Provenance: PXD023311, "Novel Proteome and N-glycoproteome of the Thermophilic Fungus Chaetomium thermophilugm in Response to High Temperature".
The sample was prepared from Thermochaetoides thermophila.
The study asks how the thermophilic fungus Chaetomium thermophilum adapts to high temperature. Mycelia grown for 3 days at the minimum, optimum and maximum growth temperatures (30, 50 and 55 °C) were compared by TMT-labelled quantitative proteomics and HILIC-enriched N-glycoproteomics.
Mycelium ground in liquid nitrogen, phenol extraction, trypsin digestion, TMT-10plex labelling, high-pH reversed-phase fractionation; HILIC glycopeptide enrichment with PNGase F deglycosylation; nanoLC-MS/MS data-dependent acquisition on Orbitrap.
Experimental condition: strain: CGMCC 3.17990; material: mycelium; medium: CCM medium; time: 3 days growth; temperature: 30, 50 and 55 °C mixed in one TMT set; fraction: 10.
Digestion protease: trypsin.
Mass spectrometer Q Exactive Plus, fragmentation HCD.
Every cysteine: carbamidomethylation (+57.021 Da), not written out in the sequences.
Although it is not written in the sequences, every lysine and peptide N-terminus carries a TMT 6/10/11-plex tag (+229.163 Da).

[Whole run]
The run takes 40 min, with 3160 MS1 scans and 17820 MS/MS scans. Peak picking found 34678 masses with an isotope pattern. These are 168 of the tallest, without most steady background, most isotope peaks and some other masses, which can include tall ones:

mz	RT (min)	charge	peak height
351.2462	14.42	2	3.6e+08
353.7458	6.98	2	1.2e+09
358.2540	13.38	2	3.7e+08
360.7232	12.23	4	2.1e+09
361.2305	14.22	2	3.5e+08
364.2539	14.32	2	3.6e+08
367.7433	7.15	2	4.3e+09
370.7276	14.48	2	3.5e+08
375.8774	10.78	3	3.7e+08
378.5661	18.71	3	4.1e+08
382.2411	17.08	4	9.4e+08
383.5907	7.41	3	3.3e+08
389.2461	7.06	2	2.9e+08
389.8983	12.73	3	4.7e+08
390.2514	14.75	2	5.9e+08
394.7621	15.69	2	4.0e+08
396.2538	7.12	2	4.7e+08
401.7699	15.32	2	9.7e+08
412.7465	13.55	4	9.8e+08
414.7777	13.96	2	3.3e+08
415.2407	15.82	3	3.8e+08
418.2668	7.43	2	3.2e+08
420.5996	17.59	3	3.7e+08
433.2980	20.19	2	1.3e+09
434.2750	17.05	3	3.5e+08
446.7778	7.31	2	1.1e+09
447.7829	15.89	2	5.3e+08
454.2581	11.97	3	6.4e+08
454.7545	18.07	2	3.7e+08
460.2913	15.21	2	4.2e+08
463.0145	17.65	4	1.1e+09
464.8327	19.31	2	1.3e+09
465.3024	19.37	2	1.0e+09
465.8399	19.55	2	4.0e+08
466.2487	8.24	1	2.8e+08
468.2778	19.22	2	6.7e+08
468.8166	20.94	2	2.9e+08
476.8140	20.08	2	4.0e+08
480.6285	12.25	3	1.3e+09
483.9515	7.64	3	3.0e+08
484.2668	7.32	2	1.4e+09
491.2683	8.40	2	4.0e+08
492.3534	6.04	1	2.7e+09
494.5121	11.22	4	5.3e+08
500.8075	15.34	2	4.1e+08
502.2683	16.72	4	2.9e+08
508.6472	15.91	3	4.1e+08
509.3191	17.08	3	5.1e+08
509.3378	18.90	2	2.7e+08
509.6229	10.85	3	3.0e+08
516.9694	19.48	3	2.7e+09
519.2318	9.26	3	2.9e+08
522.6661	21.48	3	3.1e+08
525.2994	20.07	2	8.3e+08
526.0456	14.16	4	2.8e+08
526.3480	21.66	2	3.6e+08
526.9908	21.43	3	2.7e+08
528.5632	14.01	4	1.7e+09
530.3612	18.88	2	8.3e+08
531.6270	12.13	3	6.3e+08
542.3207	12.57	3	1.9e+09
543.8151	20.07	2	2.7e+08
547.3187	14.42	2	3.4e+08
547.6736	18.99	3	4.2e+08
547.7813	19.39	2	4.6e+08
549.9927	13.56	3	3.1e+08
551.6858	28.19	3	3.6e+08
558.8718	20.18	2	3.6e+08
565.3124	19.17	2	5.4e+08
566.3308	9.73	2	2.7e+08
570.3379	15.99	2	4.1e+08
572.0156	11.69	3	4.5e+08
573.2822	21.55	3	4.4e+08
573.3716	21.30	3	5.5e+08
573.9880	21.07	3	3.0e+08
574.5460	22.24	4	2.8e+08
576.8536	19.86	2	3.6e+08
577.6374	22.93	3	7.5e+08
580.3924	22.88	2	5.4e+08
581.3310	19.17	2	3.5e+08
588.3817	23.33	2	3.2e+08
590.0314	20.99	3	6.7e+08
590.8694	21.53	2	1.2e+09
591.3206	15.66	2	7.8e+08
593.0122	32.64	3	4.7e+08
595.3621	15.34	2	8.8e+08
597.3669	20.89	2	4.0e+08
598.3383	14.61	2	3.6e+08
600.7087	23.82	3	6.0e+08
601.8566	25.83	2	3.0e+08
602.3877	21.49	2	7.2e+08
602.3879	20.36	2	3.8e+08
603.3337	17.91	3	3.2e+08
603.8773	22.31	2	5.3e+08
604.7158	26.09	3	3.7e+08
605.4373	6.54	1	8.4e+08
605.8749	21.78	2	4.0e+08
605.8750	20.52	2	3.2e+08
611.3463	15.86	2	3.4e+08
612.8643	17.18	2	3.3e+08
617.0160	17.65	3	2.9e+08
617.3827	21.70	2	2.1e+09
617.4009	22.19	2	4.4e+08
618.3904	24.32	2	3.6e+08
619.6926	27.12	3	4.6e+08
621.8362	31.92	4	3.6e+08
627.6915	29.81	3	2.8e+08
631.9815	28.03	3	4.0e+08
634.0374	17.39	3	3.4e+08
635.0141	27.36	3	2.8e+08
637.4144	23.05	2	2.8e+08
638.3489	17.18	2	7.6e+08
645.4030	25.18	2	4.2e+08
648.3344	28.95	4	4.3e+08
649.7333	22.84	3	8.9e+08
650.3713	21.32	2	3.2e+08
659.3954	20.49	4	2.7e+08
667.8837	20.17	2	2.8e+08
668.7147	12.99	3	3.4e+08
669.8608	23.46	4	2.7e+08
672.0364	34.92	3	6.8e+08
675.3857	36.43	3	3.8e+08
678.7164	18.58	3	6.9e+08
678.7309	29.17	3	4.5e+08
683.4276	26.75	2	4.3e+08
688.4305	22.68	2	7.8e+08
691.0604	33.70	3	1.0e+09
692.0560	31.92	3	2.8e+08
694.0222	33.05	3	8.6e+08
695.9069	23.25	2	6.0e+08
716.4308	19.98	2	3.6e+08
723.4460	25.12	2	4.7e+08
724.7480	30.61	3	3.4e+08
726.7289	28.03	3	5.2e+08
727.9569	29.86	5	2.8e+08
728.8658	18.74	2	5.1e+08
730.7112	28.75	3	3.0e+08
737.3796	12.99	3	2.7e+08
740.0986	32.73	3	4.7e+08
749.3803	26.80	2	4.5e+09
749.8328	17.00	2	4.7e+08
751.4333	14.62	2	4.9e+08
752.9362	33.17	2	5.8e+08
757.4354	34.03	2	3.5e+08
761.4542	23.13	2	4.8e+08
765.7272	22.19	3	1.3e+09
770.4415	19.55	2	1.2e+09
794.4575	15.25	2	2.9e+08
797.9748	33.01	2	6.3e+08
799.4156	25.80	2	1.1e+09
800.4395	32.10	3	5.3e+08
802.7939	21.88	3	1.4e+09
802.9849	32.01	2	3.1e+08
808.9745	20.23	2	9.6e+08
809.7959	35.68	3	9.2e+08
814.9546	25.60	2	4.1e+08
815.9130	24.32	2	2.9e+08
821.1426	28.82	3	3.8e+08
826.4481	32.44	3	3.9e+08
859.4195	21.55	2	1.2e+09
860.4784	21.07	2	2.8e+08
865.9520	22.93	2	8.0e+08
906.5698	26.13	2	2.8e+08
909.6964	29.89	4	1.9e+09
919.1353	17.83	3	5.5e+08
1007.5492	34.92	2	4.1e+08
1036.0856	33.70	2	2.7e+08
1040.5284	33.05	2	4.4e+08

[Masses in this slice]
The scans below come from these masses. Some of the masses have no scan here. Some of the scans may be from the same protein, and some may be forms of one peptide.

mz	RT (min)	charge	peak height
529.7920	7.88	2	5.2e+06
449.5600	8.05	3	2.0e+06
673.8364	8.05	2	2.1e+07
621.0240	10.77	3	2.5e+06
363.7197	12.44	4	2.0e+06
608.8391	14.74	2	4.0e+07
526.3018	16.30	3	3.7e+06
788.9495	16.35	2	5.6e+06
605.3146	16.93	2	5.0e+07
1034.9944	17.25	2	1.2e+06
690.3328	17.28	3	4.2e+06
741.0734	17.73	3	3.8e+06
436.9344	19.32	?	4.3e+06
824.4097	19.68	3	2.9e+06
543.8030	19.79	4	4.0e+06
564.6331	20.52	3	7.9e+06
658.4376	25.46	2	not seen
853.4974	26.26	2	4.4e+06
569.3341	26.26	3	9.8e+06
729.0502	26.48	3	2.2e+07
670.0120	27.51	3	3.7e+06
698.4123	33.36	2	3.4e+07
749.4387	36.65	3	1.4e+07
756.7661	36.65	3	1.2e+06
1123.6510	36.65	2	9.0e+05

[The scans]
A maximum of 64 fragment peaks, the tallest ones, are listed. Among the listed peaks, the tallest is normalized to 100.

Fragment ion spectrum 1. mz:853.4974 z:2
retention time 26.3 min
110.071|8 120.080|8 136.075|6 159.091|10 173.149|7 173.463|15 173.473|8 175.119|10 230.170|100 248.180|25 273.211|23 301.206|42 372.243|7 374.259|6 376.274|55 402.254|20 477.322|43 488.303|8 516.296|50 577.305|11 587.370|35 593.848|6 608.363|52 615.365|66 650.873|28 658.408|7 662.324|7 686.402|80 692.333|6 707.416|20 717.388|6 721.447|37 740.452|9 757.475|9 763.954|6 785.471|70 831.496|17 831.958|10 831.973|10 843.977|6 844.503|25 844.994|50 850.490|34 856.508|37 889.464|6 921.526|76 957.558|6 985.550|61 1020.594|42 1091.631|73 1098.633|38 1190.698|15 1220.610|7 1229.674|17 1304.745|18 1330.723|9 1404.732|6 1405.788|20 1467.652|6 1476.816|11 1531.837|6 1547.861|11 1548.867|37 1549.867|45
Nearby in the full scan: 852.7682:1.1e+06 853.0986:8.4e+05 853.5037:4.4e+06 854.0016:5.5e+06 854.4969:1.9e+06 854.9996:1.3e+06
Match: ATNVAVAEIMTK (99%)
Protein: Putative 40S ribosomal protein (CTHT_0018890, G0S2Y0, Chaetomium thermophilum)
Matched peaks: 230.170 -> intact tag, 686.402 -> b5, 921.526 -> y6, 1091.631 -> y8, 785.471 -> b6, 615.365 -> b4, 985.550 -> b8, 376.274 -> y1, 608.363 -> y3, 516.296 -> b3, 477.322 -> y2, 1020.594 -> y7, 301.206 -> b1, 1098.633 -> b9, 856.508 -> b7, 721.447 -> y4, 587.370 -> a4, 850.490 -> y5, 273.211 -> a1, 1405.788 -> y11, 402.254 -> b2, 1304.745 -> y10, 1229.674 -> b10, 1190.698 -> y9, 1330.723 -> b11, 757.475 -> a6, 488.303 -> a3, 658.408 -> a5, 374.259 -> a2, 957.558 -> a8

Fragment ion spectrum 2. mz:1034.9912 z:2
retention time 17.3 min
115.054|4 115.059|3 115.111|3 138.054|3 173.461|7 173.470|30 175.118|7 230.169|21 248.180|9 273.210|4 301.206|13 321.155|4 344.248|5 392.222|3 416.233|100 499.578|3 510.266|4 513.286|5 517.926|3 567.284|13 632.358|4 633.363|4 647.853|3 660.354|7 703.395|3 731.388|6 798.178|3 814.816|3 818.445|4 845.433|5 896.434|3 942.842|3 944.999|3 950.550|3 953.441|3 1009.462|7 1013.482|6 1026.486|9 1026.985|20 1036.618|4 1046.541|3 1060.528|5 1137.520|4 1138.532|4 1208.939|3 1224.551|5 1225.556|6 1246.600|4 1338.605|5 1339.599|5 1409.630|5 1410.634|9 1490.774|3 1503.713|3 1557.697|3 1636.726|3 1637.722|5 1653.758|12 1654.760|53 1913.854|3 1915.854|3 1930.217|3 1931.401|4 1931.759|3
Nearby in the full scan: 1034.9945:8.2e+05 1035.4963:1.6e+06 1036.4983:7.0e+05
Match: ADPFANSQGGAQEGATYR (99%)
Protein: TOG domain-containing protein (CTHT_0003510, G0RZM7, Chaetomium thermophilum)
Matched peaks: 416.233 -> b2, 230.169 -> intact tag, 1026.985 -> prec-NH3^2 iso1, 301.206 -> b1, 567.284 -> y5, 1653.758 -> y16, 1026.486 -> prec-NH3^2, 1410.634 -> y14 iso1, 175.118 -> y1, 1009.462 -> y10, 660.354 -> b4, 731.388 -> b5, 1225.556 -> y12 iso1, 1339.599 -> y13 iso1, 1338.605 -> y13, 1409.630 -> y14, 1637.722 -> y16-NH3 iso1, 845.433 -> b6, 1224.551 -> y12, 513.286 -> b3, 1060.528 -> b8, 1138.532 -> y11 iso1, 273.210 -> a1, 632.358 -> a4, 510.266 -> y4, 1137.520 -> y11, 321.155 -> y2-NH3, 1636.726 -> y16-NH3, 703.395 -> a5

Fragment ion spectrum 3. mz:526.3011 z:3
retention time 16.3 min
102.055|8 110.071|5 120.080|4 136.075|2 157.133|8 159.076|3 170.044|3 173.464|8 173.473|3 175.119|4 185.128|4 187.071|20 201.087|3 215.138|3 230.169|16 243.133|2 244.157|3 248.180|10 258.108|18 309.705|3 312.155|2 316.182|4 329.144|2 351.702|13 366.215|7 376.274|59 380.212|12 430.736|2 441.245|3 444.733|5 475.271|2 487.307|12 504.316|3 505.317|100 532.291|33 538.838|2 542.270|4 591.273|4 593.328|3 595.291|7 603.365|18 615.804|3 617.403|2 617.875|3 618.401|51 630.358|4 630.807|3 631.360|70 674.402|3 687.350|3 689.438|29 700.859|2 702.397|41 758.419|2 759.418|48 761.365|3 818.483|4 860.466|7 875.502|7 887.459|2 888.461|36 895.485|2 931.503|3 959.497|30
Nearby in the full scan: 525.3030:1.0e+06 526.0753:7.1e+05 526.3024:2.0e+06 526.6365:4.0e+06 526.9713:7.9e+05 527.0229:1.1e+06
Match: GTSGVAGEALEK (99%)
Protein: Thioredoxin-like fold domain-containing protein (CTHT_0051560, G0SDF1, Chaetomium thermophilum)
Matched peaks: 505.317 -> y2, 631.360 -> b5, 376.274 -> y1, 618.401 -> y3, 759.418 -> b7, 702.397 -> b6, 888.461 -> b8, 532.291 -> b4, 959.497 -> b9, 689.438 -> y4, 187.071 -> internal GE, 258.108 -> internal AGE, 603.365 -> a5, 230.169 -> intact tag, 487.307 -> y2-H2O, 102.055 -> E immonium, 157.133 -> internal AL-CO, 875.502 -> y6, 860.466 -> a8, 185.128 -> internal AL, 818.483 -> y5, 159.076 -> internal GE-CO, 309.705 -> y3^2, 674.402 -> a6, 931.503 -> a9, 215.138 -> internal LE-CO, 201.087 -> internal EA, 244.157 -> y2-H2O^2, 243.133 -> internal LE, 329.144 -> internal AGEA, 475.271 -> b3

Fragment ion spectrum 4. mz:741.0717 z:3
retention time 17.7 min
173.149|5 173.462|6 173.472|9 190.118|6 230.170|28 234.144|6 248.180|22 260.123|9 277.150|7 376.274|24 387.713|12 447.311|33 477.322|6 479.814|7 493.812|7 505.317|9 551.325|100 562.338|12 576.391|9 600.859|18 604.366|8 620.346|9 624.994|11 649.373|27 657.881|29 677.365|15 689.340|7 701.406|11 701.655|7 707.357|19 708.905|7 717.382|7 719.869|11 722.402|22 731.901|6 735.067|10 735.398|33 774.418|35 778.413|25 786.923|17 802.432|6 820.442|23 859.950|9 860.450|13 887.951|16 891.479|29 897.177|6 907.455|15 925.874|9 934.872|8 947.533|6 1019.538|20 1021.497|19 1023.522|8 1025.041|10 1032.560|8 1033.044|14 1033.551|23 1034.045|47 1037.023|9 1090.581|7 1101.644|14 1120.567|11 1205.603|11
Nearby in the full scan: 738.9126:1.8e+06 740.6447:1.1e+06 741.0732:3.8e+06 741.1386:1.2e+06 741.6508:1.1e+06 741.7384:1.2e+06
Match: KVGGWDVNEESDAK (99%)
Protein: SPRY domain-containing protein (CTHT_0073680, G0SHX2, Chaetomium thermophilum)
Matched peaks: 551.325 -> b6^2, 735.398 -> prec-NH3^3, 447.311 -> y2, 657.881 -> b8^2, 230.170 -> intact tag, 649.373 -> y4, 778.413 -> y5, 376.274 -> y1, 722.402 -> b9^2, 1021.497 -> y7, 600.859 -> b7^2, 786.923 -> b10^2, 887.951 -> b12^2, 907.455 -> y6, 1101.644 -> b6, 562.338 -> y3, 1120.567 -> y8, 735.067 -> prec-H2O^3, 493.812 -> b5^2

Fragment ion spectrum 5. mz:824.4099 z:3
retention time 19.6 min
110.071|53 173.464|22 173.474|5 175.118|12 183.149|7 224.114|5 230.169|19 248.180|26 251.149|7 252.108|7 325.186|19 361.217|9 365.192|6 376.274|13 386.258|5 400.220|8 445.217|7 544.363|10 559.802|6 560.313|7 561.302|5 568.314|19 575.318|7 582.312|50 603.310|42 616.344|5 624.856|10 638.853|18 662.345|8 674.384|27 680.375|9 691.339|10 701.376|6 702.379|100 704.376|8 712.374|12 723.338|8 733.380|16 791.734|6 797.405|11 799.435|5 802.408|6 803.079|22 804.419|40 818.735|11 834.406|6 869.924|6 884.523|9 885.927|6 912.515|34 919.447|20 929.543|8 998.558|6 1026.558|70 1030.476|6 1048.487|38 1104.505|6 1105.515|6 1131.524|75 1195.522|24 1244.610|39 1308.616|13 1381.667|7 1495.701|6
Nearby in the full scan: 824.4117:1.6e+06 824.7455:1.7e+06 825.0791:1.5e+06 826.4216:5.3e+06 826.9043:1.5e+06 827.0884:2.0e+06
Match: GVGCVPINHLM[+15.9949]EDAATAEVSR (99%)
Protein: Malate synthase (CTHT_0012510, G0S166, Chaetomium thermophilum)
Matched peaks: 702.379 -> b5, 1131.524 -> y11-CH4SO, 1026.558 -> b8, 110.071 -> H immonium, 582.312 -> b9^2, 603.310 -> b4, 804.419 -> y8, 1244.610 -> y12-CH4SO, 1048.487 -> y10, 912.515 -> b7, 674.384 -> a5, 1195.522 -> y11, 803.079 -> prec-CH4SO^3, 919.447 -> y9, 325.186 -> internal PIN, 230.169 -> intact tag, 638.853 -> b10^2, 733.380 -> y7, 1308.616 -> y12, 712.374 -> b11^2, 175.118 -> y1, 818.735 -> prec-NH3^3, 691.339 -> y13-CH4SO^2, 884.523 -> a7, 361.217 -> y3, 662.345 -> y6, 723.338 -> y13^2, 575.318 -> a4, 251.149 -> internal HL, 252.108 -> internal NH, 1381.667 -> y13-CH4SO, 365.192 -> internal INH, 834.406 -> b13^2, 998.558 -> a8, 1030.476 -> y10-H2O, 869.924 -> b14^2, 1495.701 -> y14-CH4SO, 561.302 -> y5, 799.435 -> b6, 224.114 -> internal NH-CO, 386.258 -> b2

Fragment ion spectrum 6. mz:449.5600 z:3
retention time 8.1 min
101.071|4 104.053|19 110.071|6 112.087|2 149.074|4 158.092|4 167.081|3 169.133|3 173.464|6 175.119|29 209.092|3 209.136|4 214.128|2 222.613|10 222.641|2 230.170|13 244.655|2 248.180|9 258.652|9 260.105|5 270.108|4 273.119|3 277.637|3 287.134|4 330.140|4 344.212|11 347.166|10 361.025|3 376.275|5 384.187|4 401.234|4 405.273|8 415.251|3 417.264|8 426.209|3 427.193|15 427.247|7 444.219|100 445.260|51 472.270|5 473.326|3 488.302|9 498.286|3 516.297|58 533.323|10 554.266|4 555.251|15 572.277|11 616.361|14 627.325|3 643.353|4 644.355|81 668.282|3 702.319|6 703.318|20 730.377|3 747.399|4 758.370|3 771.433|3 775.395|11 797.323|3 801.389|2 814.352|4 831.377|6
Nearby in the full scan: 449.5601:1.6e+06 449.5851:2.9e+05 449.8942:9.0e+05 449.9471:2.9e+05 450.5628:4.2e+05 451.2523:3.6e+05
Match: NTAQMQPGDR (99%)
Protein: Putative oxysterol binding protein (CTHT_0051110, G0SDA8, Chaetomium thermophilum)
Matched peaks: 444.219 -> y4, 644.355 -> b4, 516.297 -> b3, 445.260 -> b2, 175.119 -> y1, 703.318 -> y6, 104.053 -> M immonium, 555.251 -> y5-NH3, 427.193 -> y4-NH3, 616.361 -> a4, 230.170 -> intact tag, 344.212 -> b1, 775.395 -> b5, 572.277 -> y5, 347.166 -> y3, 222.613 -> y4^2, 488.302 -> a3, 417.264 -> a2, 427.247 -> b2-H2O, 831.377 -> y7, 260.105 -> internal QM, 747.399 -> a5, 330.140 -> y3-NH3, 554.266 -> y5-H2O, 101.071 -> Q immonium, 270.108 -> internal PGD, 158.092 -> y1-NH3, 814.352 -> y7-NH3, 277.637 -> y5-H2O^2, 498.286 -> b3-H2O, 627.325 -> b4-NH3, 758.370 -> b5-NH3, 273.119 -> y2-NH3, 426.209 -> y4-H2O, 112.087 -> R-NH3 immonium

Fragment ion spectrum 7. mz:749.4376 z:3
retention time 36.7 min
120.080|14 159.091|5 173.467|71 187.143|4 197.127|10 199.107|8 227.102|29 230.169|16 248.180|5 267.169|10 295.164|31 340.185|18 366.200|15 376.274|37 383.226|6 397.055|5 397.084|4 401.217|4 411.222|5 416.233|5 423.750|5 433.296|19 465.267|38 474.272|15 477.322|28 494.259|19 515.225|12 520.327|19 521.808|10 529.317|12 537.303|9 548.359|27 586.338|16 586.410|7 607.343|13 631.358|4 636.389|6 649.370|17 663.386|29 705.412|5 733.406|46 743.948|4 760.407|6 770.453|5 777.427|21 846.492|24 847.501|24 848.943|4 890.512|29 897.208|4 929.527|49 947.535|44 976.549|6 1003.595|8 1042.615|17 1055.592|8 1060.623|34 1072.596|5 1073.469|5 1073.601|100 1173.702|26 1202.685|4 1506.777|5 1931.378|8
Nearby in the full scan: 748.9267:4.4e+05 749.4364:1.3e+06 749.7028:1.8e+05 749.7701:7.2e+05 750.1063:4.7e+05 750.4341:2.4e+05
Match: DAIGFITLLPEIADATK (99%)
Protein: Nitronate monooxygenase domain-containing protein (CTHT_0074680, G0SI66, Chaetomium thermophilum)
Matched peaks: 1073.601 -> y8, 929.527 -> b7-H2O, 733.406 -> b5, 947.535 -> b7, 376.274 -> y1, 1060.623 -> b8, 663.386 -> y4, 227.102 -> internal PE, 477.322 -> y2, 548.359 -> y3, 1173.702 -> b9, 847.501 -> y6, 846.492 -> b6, 340.185 -> internal LPE, 1042.615 -> b8-H2O, 586.338 -> b4, 230.169 -> intact tag, 120.080 -> F immonium, 529.317 -> b3, 537.303 -> y8^2, 1055.592 -> y8-H2O, 199.107 -> internal PE-CO, 976.549 -> y7, 705.412 -> a5, 416.233 -> b2, 411.222 -> internal PEIA

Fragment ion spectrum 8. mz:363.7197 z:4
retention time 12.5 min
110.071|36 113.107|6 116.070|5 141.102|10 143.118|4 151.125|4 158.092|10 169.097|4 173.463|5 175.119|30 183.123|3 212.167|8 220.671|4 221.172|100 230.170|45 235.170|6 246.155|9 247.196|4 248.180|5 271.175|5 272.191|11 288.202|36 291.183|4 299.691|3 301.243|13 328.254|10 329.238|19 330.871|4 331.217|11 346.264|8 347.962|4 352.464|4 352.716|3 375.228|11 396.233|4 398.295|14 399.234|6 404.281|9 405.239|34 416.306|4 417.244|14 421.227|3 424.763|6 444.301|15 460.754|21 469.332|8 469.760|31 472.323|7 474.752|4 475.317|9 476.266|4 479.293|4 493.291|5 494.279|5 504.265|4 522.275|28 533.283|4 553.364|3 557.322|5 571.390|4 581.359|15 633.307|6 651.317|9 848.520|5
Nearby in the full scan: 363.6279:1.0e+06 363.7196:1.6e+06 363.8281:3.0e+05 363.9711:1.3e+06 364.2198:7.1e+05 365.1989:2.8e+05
Match: none found

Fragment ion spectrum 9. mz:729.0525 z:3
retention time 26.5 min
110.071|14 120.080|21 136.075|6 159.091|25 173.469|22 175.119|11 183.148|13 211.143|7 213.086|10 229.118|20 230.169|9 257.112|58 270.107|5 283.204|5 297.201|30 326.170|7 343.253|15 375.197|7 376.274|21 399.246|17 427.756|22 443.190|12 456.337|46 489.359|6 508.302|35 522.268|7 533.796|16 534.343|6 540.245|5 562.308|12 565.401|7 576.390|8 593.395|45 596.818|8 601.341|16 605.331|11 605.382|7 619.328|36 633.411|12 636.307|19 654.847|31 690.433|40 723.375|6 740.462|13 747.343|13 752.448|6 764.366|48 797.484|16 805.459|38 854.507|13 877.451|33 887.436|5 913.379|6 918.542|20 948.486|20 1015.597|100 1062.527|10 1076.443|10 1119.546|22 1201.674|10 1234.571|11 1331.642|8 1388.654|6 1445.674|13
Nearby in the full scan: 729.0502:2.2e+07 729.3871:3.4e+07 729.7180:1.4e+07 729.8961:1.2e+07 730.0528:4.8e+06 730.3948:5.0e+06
Match: ILHFGGPDGNAIQNFAER (90%)
Protein: Iron-sulfur cluster assembly factor IBA57 homolog, mitochondrial (CTHT_0070650, G0SHN3, Chaetomium thermophilum)
Matched peaks: 764.366 -> y6, 456.337 -> b2, 593.395 -> b3, 619.328 -> b10^2, 877.451 -> y7, 654.847 -> b11^2, 297.201 -> b3^2, 427.756 -> b6^2, 1119.546 -> y10, 120.080 -> F immonium, 948.486 -> y8, 636.307 -> y5, 399.246 -> b5^2, 533.796 -> b8^2, 797.484 -> b5, 343.253 -> b1, 110.071 -> H immonium, 1445.674 -> y14, 747.343 -> y6-NH3, 854.507 -> b6, 740.462 -> b4, 562.308 -> b9^2, 175.119 -> y1, 1234.571 -> y11, 1062.527 -> y9, 213.086 -> internal PD, 230.169 -> intact tag, 375.197 -> y3, 522.268 -> y4, 565.401 -> a3, 723.375 -> prec-NH3^3, 1388.654 -> y13, 270.107 -> internal GPD

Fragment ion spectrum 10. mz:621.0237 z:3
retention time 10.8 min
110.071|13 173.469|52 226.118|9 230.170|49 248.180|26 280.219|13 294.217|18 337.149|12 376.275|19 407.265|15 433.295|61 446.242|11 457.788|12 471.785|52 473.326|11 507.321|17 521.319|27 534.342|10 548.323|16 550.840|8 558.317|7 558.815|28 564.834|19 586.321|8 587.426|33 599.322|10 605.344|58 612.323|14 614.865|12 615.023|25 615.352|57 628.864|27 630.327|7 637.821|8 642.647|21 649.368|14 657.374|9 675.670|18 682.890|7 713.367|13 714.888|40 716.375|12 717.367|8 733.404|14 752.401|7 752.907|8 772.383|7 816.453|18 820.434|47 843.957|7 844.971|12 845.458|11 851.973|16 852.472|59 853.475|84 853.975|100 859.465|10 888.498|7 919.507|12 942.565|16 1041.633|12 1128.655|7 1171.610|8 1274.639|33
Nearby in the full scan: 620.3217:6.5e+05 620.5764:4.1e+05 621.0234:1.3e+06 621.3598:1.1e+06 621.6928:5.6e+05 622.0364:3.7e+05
Match: KPEEVSQGDGK (99%)
Protein: Thioredoxin-like fold domain-containing protein (CTHT_0051560, G0SDF1, Chaetomium thermophilum)
Matched peaks: 433.295 -> y2, 605.344 -> y4, 615.352 -> prec-NH3^3, 471.785 -> b4^2, 230.170 -> intact tag, 820.434 -> y6, 714.888 -> b9^2, 1274.639 -> y10, 587.426 -> b1, 521.319 -> b5^2, 628.864 -> b7^2, 615.023 -> prec-H2O^3, 564.834 -> b6^2, 376.275 -> y1, 294.217 -> b1^2, 548.323 -> y3, 942.565 -> b4, 407.265 -> b3^2, 733.404 -> y5, 716.375 -> y5-NH3, 919.507 -> y7, 1041.633 -> b5, 657.374 -> b8^2, 637.821 -> y10^2, 1128.655 -> b6

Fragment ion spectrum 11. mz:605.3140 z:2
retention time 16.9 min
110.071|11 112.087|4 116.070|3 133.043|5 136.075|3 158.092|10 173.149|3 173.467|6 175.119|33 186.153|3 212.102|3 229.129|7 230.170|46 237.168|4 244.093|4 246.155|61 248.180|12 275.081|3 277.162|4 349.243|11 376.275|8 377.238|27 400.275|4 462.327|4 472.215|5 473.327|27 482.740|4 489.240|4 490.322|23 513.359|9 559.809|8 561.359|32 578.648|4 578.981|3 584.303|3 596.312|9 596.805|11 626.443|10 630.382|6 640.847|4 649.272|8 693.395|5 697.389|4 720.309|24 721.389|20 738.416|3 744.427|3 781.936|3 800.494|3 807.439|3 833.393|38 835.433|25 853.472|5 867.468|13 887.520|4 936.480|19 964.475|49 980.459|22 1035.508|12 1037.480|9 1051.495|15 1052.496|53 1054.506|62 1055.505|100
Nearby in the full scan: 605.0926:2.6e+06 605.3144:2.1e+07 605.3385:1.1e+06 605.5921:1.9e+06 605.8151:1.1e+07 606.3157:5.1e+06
Match: FLACNEAR (99%)
Protein: Nitronate monooxygenase domain-containing protein (CTHT_0074680, G0SI66, Chaetomium thermophilum)
Matched peaks: 246.155 -> y2, 964.475 -> b6, 230.170 -> intact tag, 833.393 -> y7, 175.119 -> y1, 561.359 -> b3, 377.238 -> b1, 835.433 -> b5, 720.309 -> y6, 490.322 -> b2, 721.389 -> b4, 936.480 -> a6, 1035.508 -> b7, 349.243 -> a1, 596.805 -> prec-NH3^2, 158.092 -> y1-NH3, 596.312 -> prec-H2O^2, 649.272 -> y5, 229.129 -> y2-NH3, 133.043 -> C(cam) immonium, 693.395 -> a4, 472.215 -> y4-NH3, 462.327 -> a2, 112.087 -> R-NH3 immonium, 489.240 -> y4, 244.093 -> internal NE, 807.439 -> a5, 275.081 -> internal CN

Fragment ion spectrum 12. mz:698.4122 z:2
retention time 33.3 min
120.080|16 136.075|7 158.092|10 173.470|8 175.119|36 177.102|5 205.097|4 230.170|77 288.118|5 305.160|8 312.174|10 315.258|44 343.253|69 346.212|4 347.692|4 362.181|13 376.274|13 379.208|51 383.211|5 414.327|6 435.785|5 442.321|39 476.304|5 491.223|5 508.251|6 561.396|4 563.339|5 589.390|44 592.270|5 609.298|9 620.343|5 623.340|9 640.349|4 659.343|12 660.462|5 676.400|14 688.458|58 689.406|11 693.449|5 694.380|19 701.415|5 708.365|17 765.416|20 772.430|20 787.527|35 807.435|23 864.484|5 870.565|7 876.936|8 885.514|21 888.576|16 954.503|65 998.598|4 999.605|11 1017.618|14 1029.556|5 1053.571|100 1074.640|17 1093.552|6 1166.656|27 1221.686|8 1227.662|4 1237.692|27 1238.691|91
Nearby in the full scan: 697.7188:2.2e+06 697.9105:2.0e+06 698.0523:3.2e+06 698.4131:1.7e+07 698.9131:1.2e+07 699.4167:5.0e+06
Match: IVFVVTEGFR (99%)
Protein: Putative oxysterol binding protein (CTHT_0051110, G0SDA8, Chaetomium thermophilum)
Matched peaks: 1053.571 -> y9, 230.170 -> intact tag, 343.253 -> b1, 954.503 -> y8, 688.458 -> b4, 379.208 -> y3, 589.390 -> b3, 315.258 -> a1, 442.321 -> b2, 175.119 -> y1, 787.527 -> b5, 807.435 -> y7, 1074.640 -> b8, 708.365 -> y6, 120.080 -> F immonium, 888.576 -> b6, 1017.618 -> b7, 362.181 -> y3-NH3, 689.406 -> prec-H2O^2, 999.605 -> b7-H2O, 158.092 -> y1-NH3, 609.298 -> y5, 305.160 -> y2-NH3, 870.565 -> b6-H2O, 508.251 -> y4, 414.327 -> a2, 660.462 -> a4, 592.270 -> y5-NH3, 491.223 -> y4-NH3, 288.118 -> internal TEG, 177.102 -> internal GF-CO, 561.396 -> a3, 346.212 -> internal VFV, 205.097 -> internal GF
Probably mixed in: FVM[+15.9949]AAVNDIIIQENLR, charge 3, m/z 697.72; its peaks: 476.304 -> b2, 623.340 -> b3, 659.343 -> y5, 694.380 -> b4, 765.416 -> b5, 772.430 -> y6, 864.484 -> b6, 885.514 -> y7, 998.598 -> y8, 1093.552 -> b8, 1227.662 -> y10

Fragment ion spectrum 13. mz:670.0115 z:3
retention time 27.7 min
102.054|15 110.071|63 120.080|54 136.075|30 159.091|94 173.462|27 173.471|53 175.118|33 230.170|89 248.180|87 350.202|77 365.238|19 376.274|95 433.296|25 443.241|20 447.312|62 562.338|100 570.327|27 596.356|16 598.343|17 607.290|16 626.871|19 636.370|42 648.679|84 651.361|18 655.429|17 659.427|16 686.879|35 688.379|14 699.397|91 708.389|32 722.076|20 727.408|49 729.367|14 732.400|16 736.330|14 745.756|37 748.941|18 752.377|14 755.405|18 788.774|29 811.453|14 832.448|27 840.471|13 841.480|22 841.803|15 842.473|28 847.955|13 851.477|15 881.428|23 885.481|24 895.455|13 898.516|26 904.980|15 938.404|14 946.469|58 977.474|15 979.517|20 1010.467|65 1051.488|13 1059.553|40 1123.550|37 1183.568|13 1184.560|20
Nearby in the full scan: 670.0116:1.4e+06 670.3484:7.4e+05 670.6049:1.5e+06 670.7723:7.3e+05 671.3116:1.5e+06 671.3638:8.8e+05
Match: M[+15.9949]VEFEEIWHDAK (99%)
Protein: Thioredoxin-like fold domain-containing protein (CTHT_0051560, G0SDF1, Chaetomium thermophilum)
Matched peaks: 562.338 -> y3, 376.274 -> y1, 159.091 -> W immonium, 699.397 -> y4, 230.170 -> intact tag, 648.679 -> prec-CH4SO^3, 350.202 -> y4^2, 1010.467 -> b6, 110.071 -> H immonium, 447.312 -> y2, 946.469 -> b6-CH4SO, 120.080 -> F immonium, 1059.553 -> b7-CH4SO, 1123.550 -> b7, 885.481 -> y5, 881.428 -> b5, 443.241 -> y5^2, 102.054 -> E immonium, 752.377 -> b4

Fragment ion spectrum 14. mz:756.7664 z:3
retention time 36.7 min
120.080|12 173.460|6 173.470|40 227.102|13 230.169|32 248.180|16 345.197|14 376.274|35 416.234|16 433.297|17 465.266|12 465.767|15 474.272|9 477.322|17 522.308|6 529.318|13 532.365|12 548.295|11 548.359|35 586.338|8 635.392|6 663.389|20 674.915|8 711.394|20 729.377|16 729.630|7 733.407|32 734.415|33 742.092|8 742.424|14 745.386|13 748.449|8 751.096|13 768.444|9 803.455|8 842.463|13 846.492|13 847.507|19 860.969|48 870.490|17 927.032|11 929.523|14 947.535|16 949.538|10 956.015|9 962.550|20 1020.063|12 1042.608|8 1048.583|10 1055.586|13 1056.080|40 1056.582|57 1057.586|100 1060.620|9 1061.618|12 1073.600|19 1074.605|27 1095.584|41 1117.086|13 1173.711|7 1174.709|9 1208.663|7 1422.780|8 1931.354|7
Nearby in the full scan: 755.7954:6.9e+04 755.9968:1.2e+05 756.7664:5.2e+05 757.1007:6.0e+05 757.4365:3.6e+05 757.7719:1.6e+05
Against scan 7, this peptide measures about 21.99 Da heavier. Recurring here: that scan's b7, b8, b9, y1, y2, y3, y4 and y6. Moved by the same mass, divided by the ion's charge: scan 7's y8 to 1095.584, y8^2 to 548.295.
Match: DAIGFITLLPEIADATK with a sodium ion in place of a proton (+21.982 Da); the site is not settled (90%)
Protein: Nitronate monooxygenase domain-containing protein (CTHT_0074680, G0SI66, Chaetomium thermophilum)
Matched peaks: 1095.584 -> y8, 376.274 -> y1, 548.359 -> y3, 230.169 -> intact tag, 733.407 -> b5, 663.389 -> y4, 962.550 -> y16^2, 847.507 -> y6, 477.322 -> y2, 870.490 -> y14^2, 947.535 -> b7, 416.234 -> b2, 929.523 -> b7-H2O, 345.197 -> b1, 846.492 -> b6, 751.096 -> prec-NH3^3, 529.318 -> b3, 120.080 -> F immonium, 548.295 -> y8^2, 927.032 -> y15^2, 1174.709 -> b9 iso1, 768.444 -> y12^2, 1060.620 -> b8, 586.338 -> b4, 1042.608 -> b8-H2O, 1208.663 -> y9, 1173.711 -> b9

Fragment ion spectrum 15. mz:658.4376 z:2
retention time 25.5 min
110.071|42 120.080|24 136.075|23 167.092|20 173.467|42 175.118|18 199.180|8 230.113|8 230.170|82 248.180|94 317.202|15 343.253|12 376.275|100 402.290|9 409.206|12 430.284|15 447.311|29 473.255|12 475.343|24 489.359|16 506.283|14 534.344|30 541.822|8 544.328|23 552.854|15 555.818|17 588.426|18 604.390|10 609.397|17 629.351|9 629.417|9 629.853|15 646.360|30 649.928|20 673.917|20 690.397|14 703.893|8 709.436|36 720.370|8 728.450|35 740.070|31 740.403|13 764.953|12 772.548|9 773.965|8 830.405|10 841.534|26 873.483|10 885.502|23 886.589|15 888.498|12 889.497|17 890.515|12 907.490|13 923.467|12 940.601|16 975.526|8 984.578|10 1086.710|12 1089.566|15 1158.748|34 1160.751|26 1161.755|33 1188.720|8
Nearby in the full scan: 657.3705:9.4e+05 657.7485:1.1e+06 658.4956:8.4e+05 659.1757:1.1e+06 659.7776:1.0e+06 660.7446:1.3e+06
Match: SINLAIVK (99%)
Protein: Putative oxysterol binding protein (CTHT_0051110, G0SDA8, Chaetomium thermophilum)
Matched peaks: 376.275 -> y1, 230.170 -> intact tag, 728.450 -> b5, 841.534 -> b6, 475.343 -> y2, 544.328 -> b3, 649.928 -> prec-NH3^2, 588.426 -> y3, 940.601 -> b7, 430.284 -> b2, 317.202 -> b1, 886.589 -> y6, 402.290 -> a2, 772.548 -> y5

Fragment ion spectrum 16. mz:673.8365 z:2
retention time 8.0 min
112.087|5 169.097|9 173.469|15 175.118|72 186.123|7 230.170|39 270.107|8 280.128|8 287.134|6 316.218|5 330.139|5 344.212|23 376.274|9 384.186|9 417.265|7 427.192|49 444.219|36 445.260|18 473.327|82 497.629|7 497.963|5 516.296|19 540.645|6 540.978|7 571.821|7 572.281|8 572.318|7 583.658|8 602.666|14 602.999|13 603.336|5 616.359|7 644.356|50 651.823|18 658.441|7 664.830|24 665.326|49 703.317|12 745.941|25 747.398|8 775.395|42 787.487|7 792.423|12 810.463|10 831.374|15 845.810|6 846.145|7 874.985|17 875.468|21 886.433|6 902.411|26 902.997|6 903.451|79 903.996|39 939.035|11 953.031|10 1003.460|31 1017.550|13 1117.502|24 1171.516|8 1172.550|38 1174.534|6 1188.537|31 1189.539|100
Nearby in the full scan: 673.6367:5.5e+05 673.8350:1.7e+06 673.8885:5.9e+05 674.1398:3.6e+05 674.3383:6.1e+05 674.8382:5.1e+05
Same neutral mass as scan 6, in a different charge state and at about the same time. The peaks in common include scan 6's b3, b4, b5, y1, y4, y5, y6 and y7.
Match: NTAQMQPGDR (99%)
Protein: Putative oxysterol binding protein (CTHT_0051110, G0SDA8, Chaetomium thermophilum)
Matched peaks: 903.451 -> b6, 175.118 -> y1, 644.356 -> b4, 665.326 -> prec-NH3^2, 427.192 -> y4-NH3, 775.395 -> b5, 230.170 -> intact tag, 1172.550 -> b9, 444.219 -> y4, 1003.460 -> y9, 902.411 -> y8, 664.830 -> prec-H2O^2, 344.212 -> b1, 516.296 -> b3, 445.260 -> b2, 831.374 -> y7, 703.317 -> y6, 747.398 -> a5, 572.281 -> y5, 270.107 -> internal PGD, 417.265 -> a2, 616.359 -> a4, 886.433 -> b6-NH3, 316.218 -> a1, 330.139 -> y3-NH3, 112.087 -> R-NH3 immonium

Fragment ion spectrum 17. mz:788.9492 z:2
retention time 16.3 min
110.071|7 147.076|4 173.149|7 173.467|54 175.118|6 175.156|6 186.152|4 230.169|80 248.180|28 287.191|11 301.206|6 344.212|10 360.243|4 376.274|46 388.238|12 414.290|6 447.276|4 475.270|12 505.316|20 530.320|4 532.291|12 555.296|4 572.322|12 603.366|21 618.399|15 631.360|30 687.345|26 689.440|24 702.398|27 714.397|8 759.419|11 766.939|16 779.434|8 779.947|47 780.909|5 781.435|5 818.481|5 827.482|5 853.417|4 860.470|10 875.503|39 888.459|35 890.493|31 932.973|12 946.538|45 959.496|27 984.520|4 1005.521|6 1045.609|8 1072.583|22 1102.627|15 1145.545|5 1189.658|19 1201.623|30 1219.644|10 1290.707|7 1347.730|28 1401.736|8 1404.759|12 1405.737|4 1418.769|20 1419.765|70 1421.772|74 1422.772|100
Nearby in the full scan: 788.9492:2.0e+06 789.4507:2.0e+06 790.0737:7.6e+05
Same neutral mass as scan 3, at another charge and at about the same time. Shared peaks include that scan's b8, b9, y1, y2, y3, y4, y5 and y6.
Match: GTSGVAGEALEK (99%)
Protein: Thioredoxin-like fold domain-containing protein (CTHT_0051560, G0SDF1, Chaetomium thermophilum)
Matched peaks: 230.169 -> intact tag, 779.947 -> prec-H2O^2, 376.274 -> y1, 946.538 -> y7, 875.503 -> y6, 888.459 -> b8, 631.360 -> b5, 1201.623 -> b11, 702.398 -> b6, 959.496 -> b9, 689.440 -> y4, 1072.583 -> b10, 603.366 -> a5, 505.316 -> y2, 1189.658 -> y10, 1102.627 -> y9, 618.399 -> y3, 532.291 -> b4, 388.238 -> b2, 475.270 -> b3, 287.191 -> b1, 759.419 -> b7, 860.470 -> a8, 1045.609 -> y8, 1290.707 -> y11, 818.481 -> y5, 360.243 -> a2, 447.276 -> a3

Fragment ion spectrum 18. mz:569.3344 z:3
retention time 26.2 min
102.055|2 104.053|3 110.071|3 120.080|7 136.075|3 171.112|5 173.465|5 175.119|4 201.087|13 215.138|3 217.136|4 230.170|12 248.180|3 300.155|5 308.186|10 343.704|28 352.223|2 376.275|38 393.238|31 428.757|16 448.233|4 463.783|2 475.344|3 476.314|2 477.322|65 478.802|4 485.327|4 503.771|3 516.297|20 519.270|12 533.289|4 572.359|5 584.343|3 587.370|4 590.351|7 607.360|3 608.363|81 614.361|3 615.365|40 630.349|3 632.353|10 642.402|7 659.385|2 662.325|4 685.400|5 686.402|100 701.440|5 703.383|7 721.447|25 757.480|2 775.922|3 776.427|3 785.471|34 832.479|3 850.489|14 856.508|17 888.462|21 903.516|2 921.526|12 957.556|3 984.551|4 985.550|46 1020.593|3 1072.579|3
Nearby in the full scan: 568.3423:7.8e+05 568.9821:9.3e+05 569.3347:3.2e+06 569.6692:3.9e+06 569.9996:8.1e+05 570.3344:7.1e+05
Same neutral mass as scan 1, in a different charge state and at about the same time. The peaks in common include that scan's b8, y1, y2, y3, y4, y5, y6 and y7.
Match: ATNVAVAEIMTK (99%)
Protein: Putative 40S ribosomal protein (CTHT_0018890, G0S2Y0, Chaetomium thermophilum)
Matched peaks: 686.402 -> b5, 608.363 -> y3, 477.322 -> y2, 985.550 -> b8, 615.365 -> b4, 376.275 -> y1, 785.471 -> b6, 721.447 -> y4, 516.297 -> b3, 856.508 -> b7, 850.489 -> y5, 201.087 -> internal AE, 921.526 -> y6, 230.170 -> intact tag, 590.351 -> y3-H2O, 300.155 -> internal VAE, 171.112 -> internal VA, 587.370 -> a4, 832.479 -> y5-H2O, 1020.593 -> y7, 957.556 -> a8, 104.053 -> M immonium, 757.480 -> a6, 102.055 -> E immonium, 903.516 -> y6-H2O, 352.223 -> y4-H2O^2

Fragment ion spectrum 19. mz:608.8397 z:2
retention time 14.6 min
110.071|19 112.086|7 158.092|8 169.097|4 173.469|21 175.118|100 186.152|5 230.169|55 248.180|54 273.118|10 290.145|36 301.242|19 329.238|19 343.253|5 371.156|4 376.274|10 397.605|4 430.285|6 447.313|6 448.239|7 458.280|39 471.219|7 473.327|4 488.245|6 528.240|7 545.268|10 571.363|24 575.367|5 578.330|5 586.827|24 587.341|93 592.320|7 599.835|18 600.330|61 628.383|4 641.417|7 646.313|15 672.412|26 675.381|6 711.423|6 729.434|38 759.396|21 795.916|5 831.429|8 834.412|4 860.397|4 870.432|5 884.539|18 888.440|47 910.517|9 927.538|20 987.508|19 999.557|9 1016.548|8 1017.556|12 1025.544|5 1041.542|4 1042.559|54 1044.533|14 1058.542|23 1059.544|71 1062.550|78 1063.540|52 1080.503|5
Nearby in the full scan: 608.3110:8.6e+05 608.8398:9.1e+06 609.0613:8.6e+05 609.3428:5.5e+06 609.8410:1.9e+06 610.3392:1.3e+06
Match: VEITGPTDR (99%)
Protein: Malate synthase (CTHT_0012510, G0S166, Chaetomium thermophilum)
Matched peaks: 175.118 -> y1, 600.330 -> prec-NH3^2, 230.169 -> intact tag, 1042.559 -> b8, 888.440 -> y8, 458.280 -> b2, 729.434 -> b5, 290.145 -> y2, 672.412 -> b4, 571.363 -> b3, 759.396 -> y7, 927.538 -> b7, 301.242 -> a1, 329.238 -> b1, 599.835 -> prec-H2O^2, 646.313 -> y6, 273.118 -> y2-NH3, 545.268 -> y5, 158.092 -> y1-NH3, 528.240 -> y5-NH3, 471.219 -> y4-NH3, 112.086 -> R-NH3 immonium, 430.285 -> a2, 711.423 -> b5-H2O, 488.245 -> y4, 870.432 -> y8-H2O, 371.156 -> internal GPTD

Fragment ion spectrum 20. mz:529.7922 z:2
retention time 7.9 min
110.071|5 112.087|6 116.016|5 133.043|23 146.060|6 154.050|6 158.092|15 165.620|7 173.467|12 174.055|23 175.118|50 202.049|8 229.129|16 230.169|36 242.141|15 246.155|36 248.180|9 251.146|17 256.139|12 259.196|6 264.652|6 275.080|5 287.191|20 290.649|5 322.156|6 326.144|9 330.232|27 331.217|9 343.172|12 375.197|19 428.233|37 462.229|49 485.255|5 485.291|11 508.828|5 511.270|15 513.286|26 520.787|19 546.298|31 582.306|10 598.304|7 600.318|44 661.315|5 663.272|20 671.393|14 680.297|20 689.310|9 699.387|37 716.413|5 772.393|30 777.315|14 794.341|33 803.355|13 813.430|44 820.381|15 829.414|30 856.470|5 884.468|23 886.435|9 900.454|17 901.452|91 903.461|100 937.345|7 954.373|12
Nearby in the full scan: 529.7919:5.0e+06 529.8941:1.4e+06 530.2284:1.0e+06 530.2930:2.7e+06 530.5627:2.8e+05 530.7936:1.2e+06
Match: GPESVNAR (99%)
Protein: TOG domain-containing protein (CTHT_0003510, G0RZM7, Chaetomium thermophilum)
Matched peaks: 175.118 -> y1, 600.318 -> b4, 813.430 -> b6, 699.387 -> b5, 246.155 -> y2, 230.169 -> intact tag, 546.298 -> y5, 772.393 -> y7, 513.286 -> b3, 884.468 -> b7, 287.191 -> b1, 520.787 -> prec-H2O^2, 229.129 -> y2-NH3, 158.092 -> y1-NH3, 671.393 -> a5, 343.172 -> y3-NH3, 485.291 -> a3, 582.306 -> b4-H2O, 112.087 -> R-NH3 immonium, 259.196 -> a1, 856.470 -> a7

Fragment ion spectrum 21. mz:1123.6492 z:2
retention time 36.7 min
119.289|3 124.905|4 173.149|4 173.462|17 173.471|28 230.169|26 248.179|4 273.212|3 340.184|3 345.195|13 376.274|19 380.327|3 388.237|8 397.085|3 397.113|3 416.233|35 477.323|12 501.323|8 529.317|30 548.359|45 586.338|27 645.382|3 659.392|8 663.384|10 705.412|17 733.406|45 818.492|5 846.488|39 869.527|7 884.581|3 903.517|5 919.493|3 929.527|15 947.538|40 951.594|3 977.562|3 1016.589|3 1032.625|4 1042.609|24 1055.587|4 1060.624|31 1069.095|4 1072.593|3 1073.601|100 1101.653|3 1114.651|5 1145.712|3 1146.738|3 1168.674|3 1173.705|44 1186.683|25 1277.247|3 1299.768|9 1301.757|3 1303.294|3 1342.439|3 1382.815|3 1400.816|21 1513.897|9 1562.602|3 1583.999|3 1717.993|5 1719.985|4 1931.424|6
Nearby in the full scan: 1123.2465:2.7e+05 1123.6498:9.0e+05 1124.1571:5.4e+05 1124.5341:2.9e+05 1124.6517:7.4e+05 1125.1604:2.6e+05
The same neutral mass as scan 7, in a different charge state and at about the same time. The peaks in common include scan 7's b7, b8, b9, y1, y2, y3, y4 and y8.
Match: DAIGFITLLPEIADATK (99%)
Protein: Nitronate monooxygenase domain-containing protein (CTHT_0074680, G0SI66, Chaetomium thermophilum)
Matched peaks: 1073.601 -> y8, 733.406 -> b5, 548.359 -> y3, 1173.705 -> b9, 947.538 -> b7, 846.488 -> b6, 416.233 -> b2, 1060.624 -> b8, 529.317 -> b3, 586.338 -> b4, 230.169 -> intact tag, 1186.683 -> y9, 1042.609 -> b8-H2O, 1400.816 -> y11, 376.274 -> y1, 705.412 -> a5, 929.527 -> b7-H2O, 345.195 -> b1, 477.323 -> y2, 663.384 -> y4, 1299.768 -> y10, 1513.897 -> y12, 501.323 -> a3, 388.237 -> a2, 818.492 -> a6, 1114.651 -> prec-H2O^2, 1717.993 -> y14, 1055.587 -> y8-H2O, 1032.625 -> a8, 1168.674 -> y9-H2O, 1145.712 -> a9, 1382.815 -> y11-H2O, 340.184 -> internal LPE

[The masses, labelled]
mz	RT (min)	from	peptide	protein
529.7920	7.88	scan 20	GPESVNAR	TOG domain-containing protein (G0RZM7)
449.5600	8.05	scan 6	NTAQMQPGDR	Putative oxysterol binding protein (G0SDA8)
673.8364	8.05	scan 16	NTAQMQPGDR	Putative oxysterol binding protein (G0SDA8)
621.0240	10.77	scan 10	KPEEVSQGDGK	Thioredoxin-like fold domain-containing protein (G0SDF1)
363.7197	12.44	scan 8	not assigned	-
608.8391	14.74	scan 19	VEITGPTDR	Malate synthase (G0S166)
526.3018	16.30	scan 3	GTSGVAGEALEK	Thioredoxin-like fold domain-containing protein (G0SDF1)
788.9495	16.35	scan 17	GTSGVAGEALEK	Thioredoxin-like fold domain-containing protein (G0SDF1)
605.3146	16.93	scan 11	FLACNEAR	Nitronate monooxygenase domain-containing protein (G0SI66)
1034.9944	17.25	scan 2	ADPFANSQGGAQEGATYR	TOG domain-containing protein (G0RZM7)
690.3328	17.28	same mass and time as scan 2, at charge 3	ADPFANSQGGAQEGATYR	TOG domain-containing protein (G0RZM7)
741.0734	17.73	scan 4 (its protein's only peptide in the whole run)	KVGGWDVNEESDAK	SPRY domain-containing protein (G0SHX2) (rests on one peptide)
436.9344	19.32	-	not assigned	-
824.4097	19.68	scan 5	GVGCVPINHLM[+15.9949]EDAATAEVSR	Malate synthase (G0S166)
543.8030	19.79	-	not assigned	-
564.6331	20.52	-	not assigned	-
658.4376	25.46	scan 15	SINLAIVK	Putative oxysterol binding protein (G0SDA8)
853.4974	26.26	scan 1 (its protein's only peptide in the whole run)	ATNVAVAEIMTK	Putative 40S ribosomal protein (G0S2Y0) (rests on one peptide)
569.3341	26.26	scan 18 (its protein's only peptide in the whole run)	ATNVAVAEIMTK	Putative 40S ribosomal protein (G0S2Y0) (rests on one peptide)
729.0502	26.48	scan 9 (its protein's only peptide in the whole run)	ILHFGGPDGNAIQNFAER	Iron-sulfur cluster assembly factor IBA57 homolog, mitochondrial (G0SHN3) (rests on one peptide)
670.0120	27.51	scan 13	M[+15.9949]VEFEEIWHDAK	Thioredoxin-like fold domain-containing protein (G0SDF1)
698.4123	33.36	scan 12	IVFVVTEGFR	Putative oxysterol binding protein (G0SDA8)
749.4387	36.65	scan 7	DAIGFITLLPEIADATK	Nitronate monooxygenase domain-containing protein (G0SI66)
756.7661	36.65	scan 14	DAIGFITLLPEIADATK with a sodium ion in place of a proton (+21.982 Da); the site is not settled	Nitronate monooxygenase domain-containing protein (G0SI66)
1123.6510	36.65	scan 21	DAIGFITLLPEIADATK	Nitronate monooxygenase domain-containing protein (G0SI66)

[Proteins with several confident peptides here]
- Scans 2 and 20: 2 peptides of TOG domain-containing protein (CTHT_0003510, G0RZM7, Chaetomium thermophilum). These scans cover residues 144-161 and 949-956 of its 1204 residues.
- Scans 3, 10, 13 and 17: 3 peptides of Thioredoxin-like fold domain-containing protein (CTHT_0051560, G0SDF1, Chaetomium thermophilum). These scans cover residues 217-240 and 292-302 of its 338 residues.
- Scans 5 and 19: 2 peptides of Malate synthase (CTHT_0012510, G0S166, Chaetomium thermophilum). These scans cover residues 93-101 and 437-457 of its 542 residues.
- Scans 6, 12, 15 and 16: 3 peptides of Putative oxysterol binding protein (CTHT_0051110, G0SDA8, Chaetomium thermophilum). These scans cover residues 37-44, 1134-1143 and 2340-2349 of its 2394 residues.
- Scans 7, 11, 14 and 21: 2 peptides of Nitronate monooxygenase domain-containing protein (CTHT_0074680, G0SI66, Chaetomium thermophilum). These scans cover residues 180-196 and 231-238 of its 359 residues.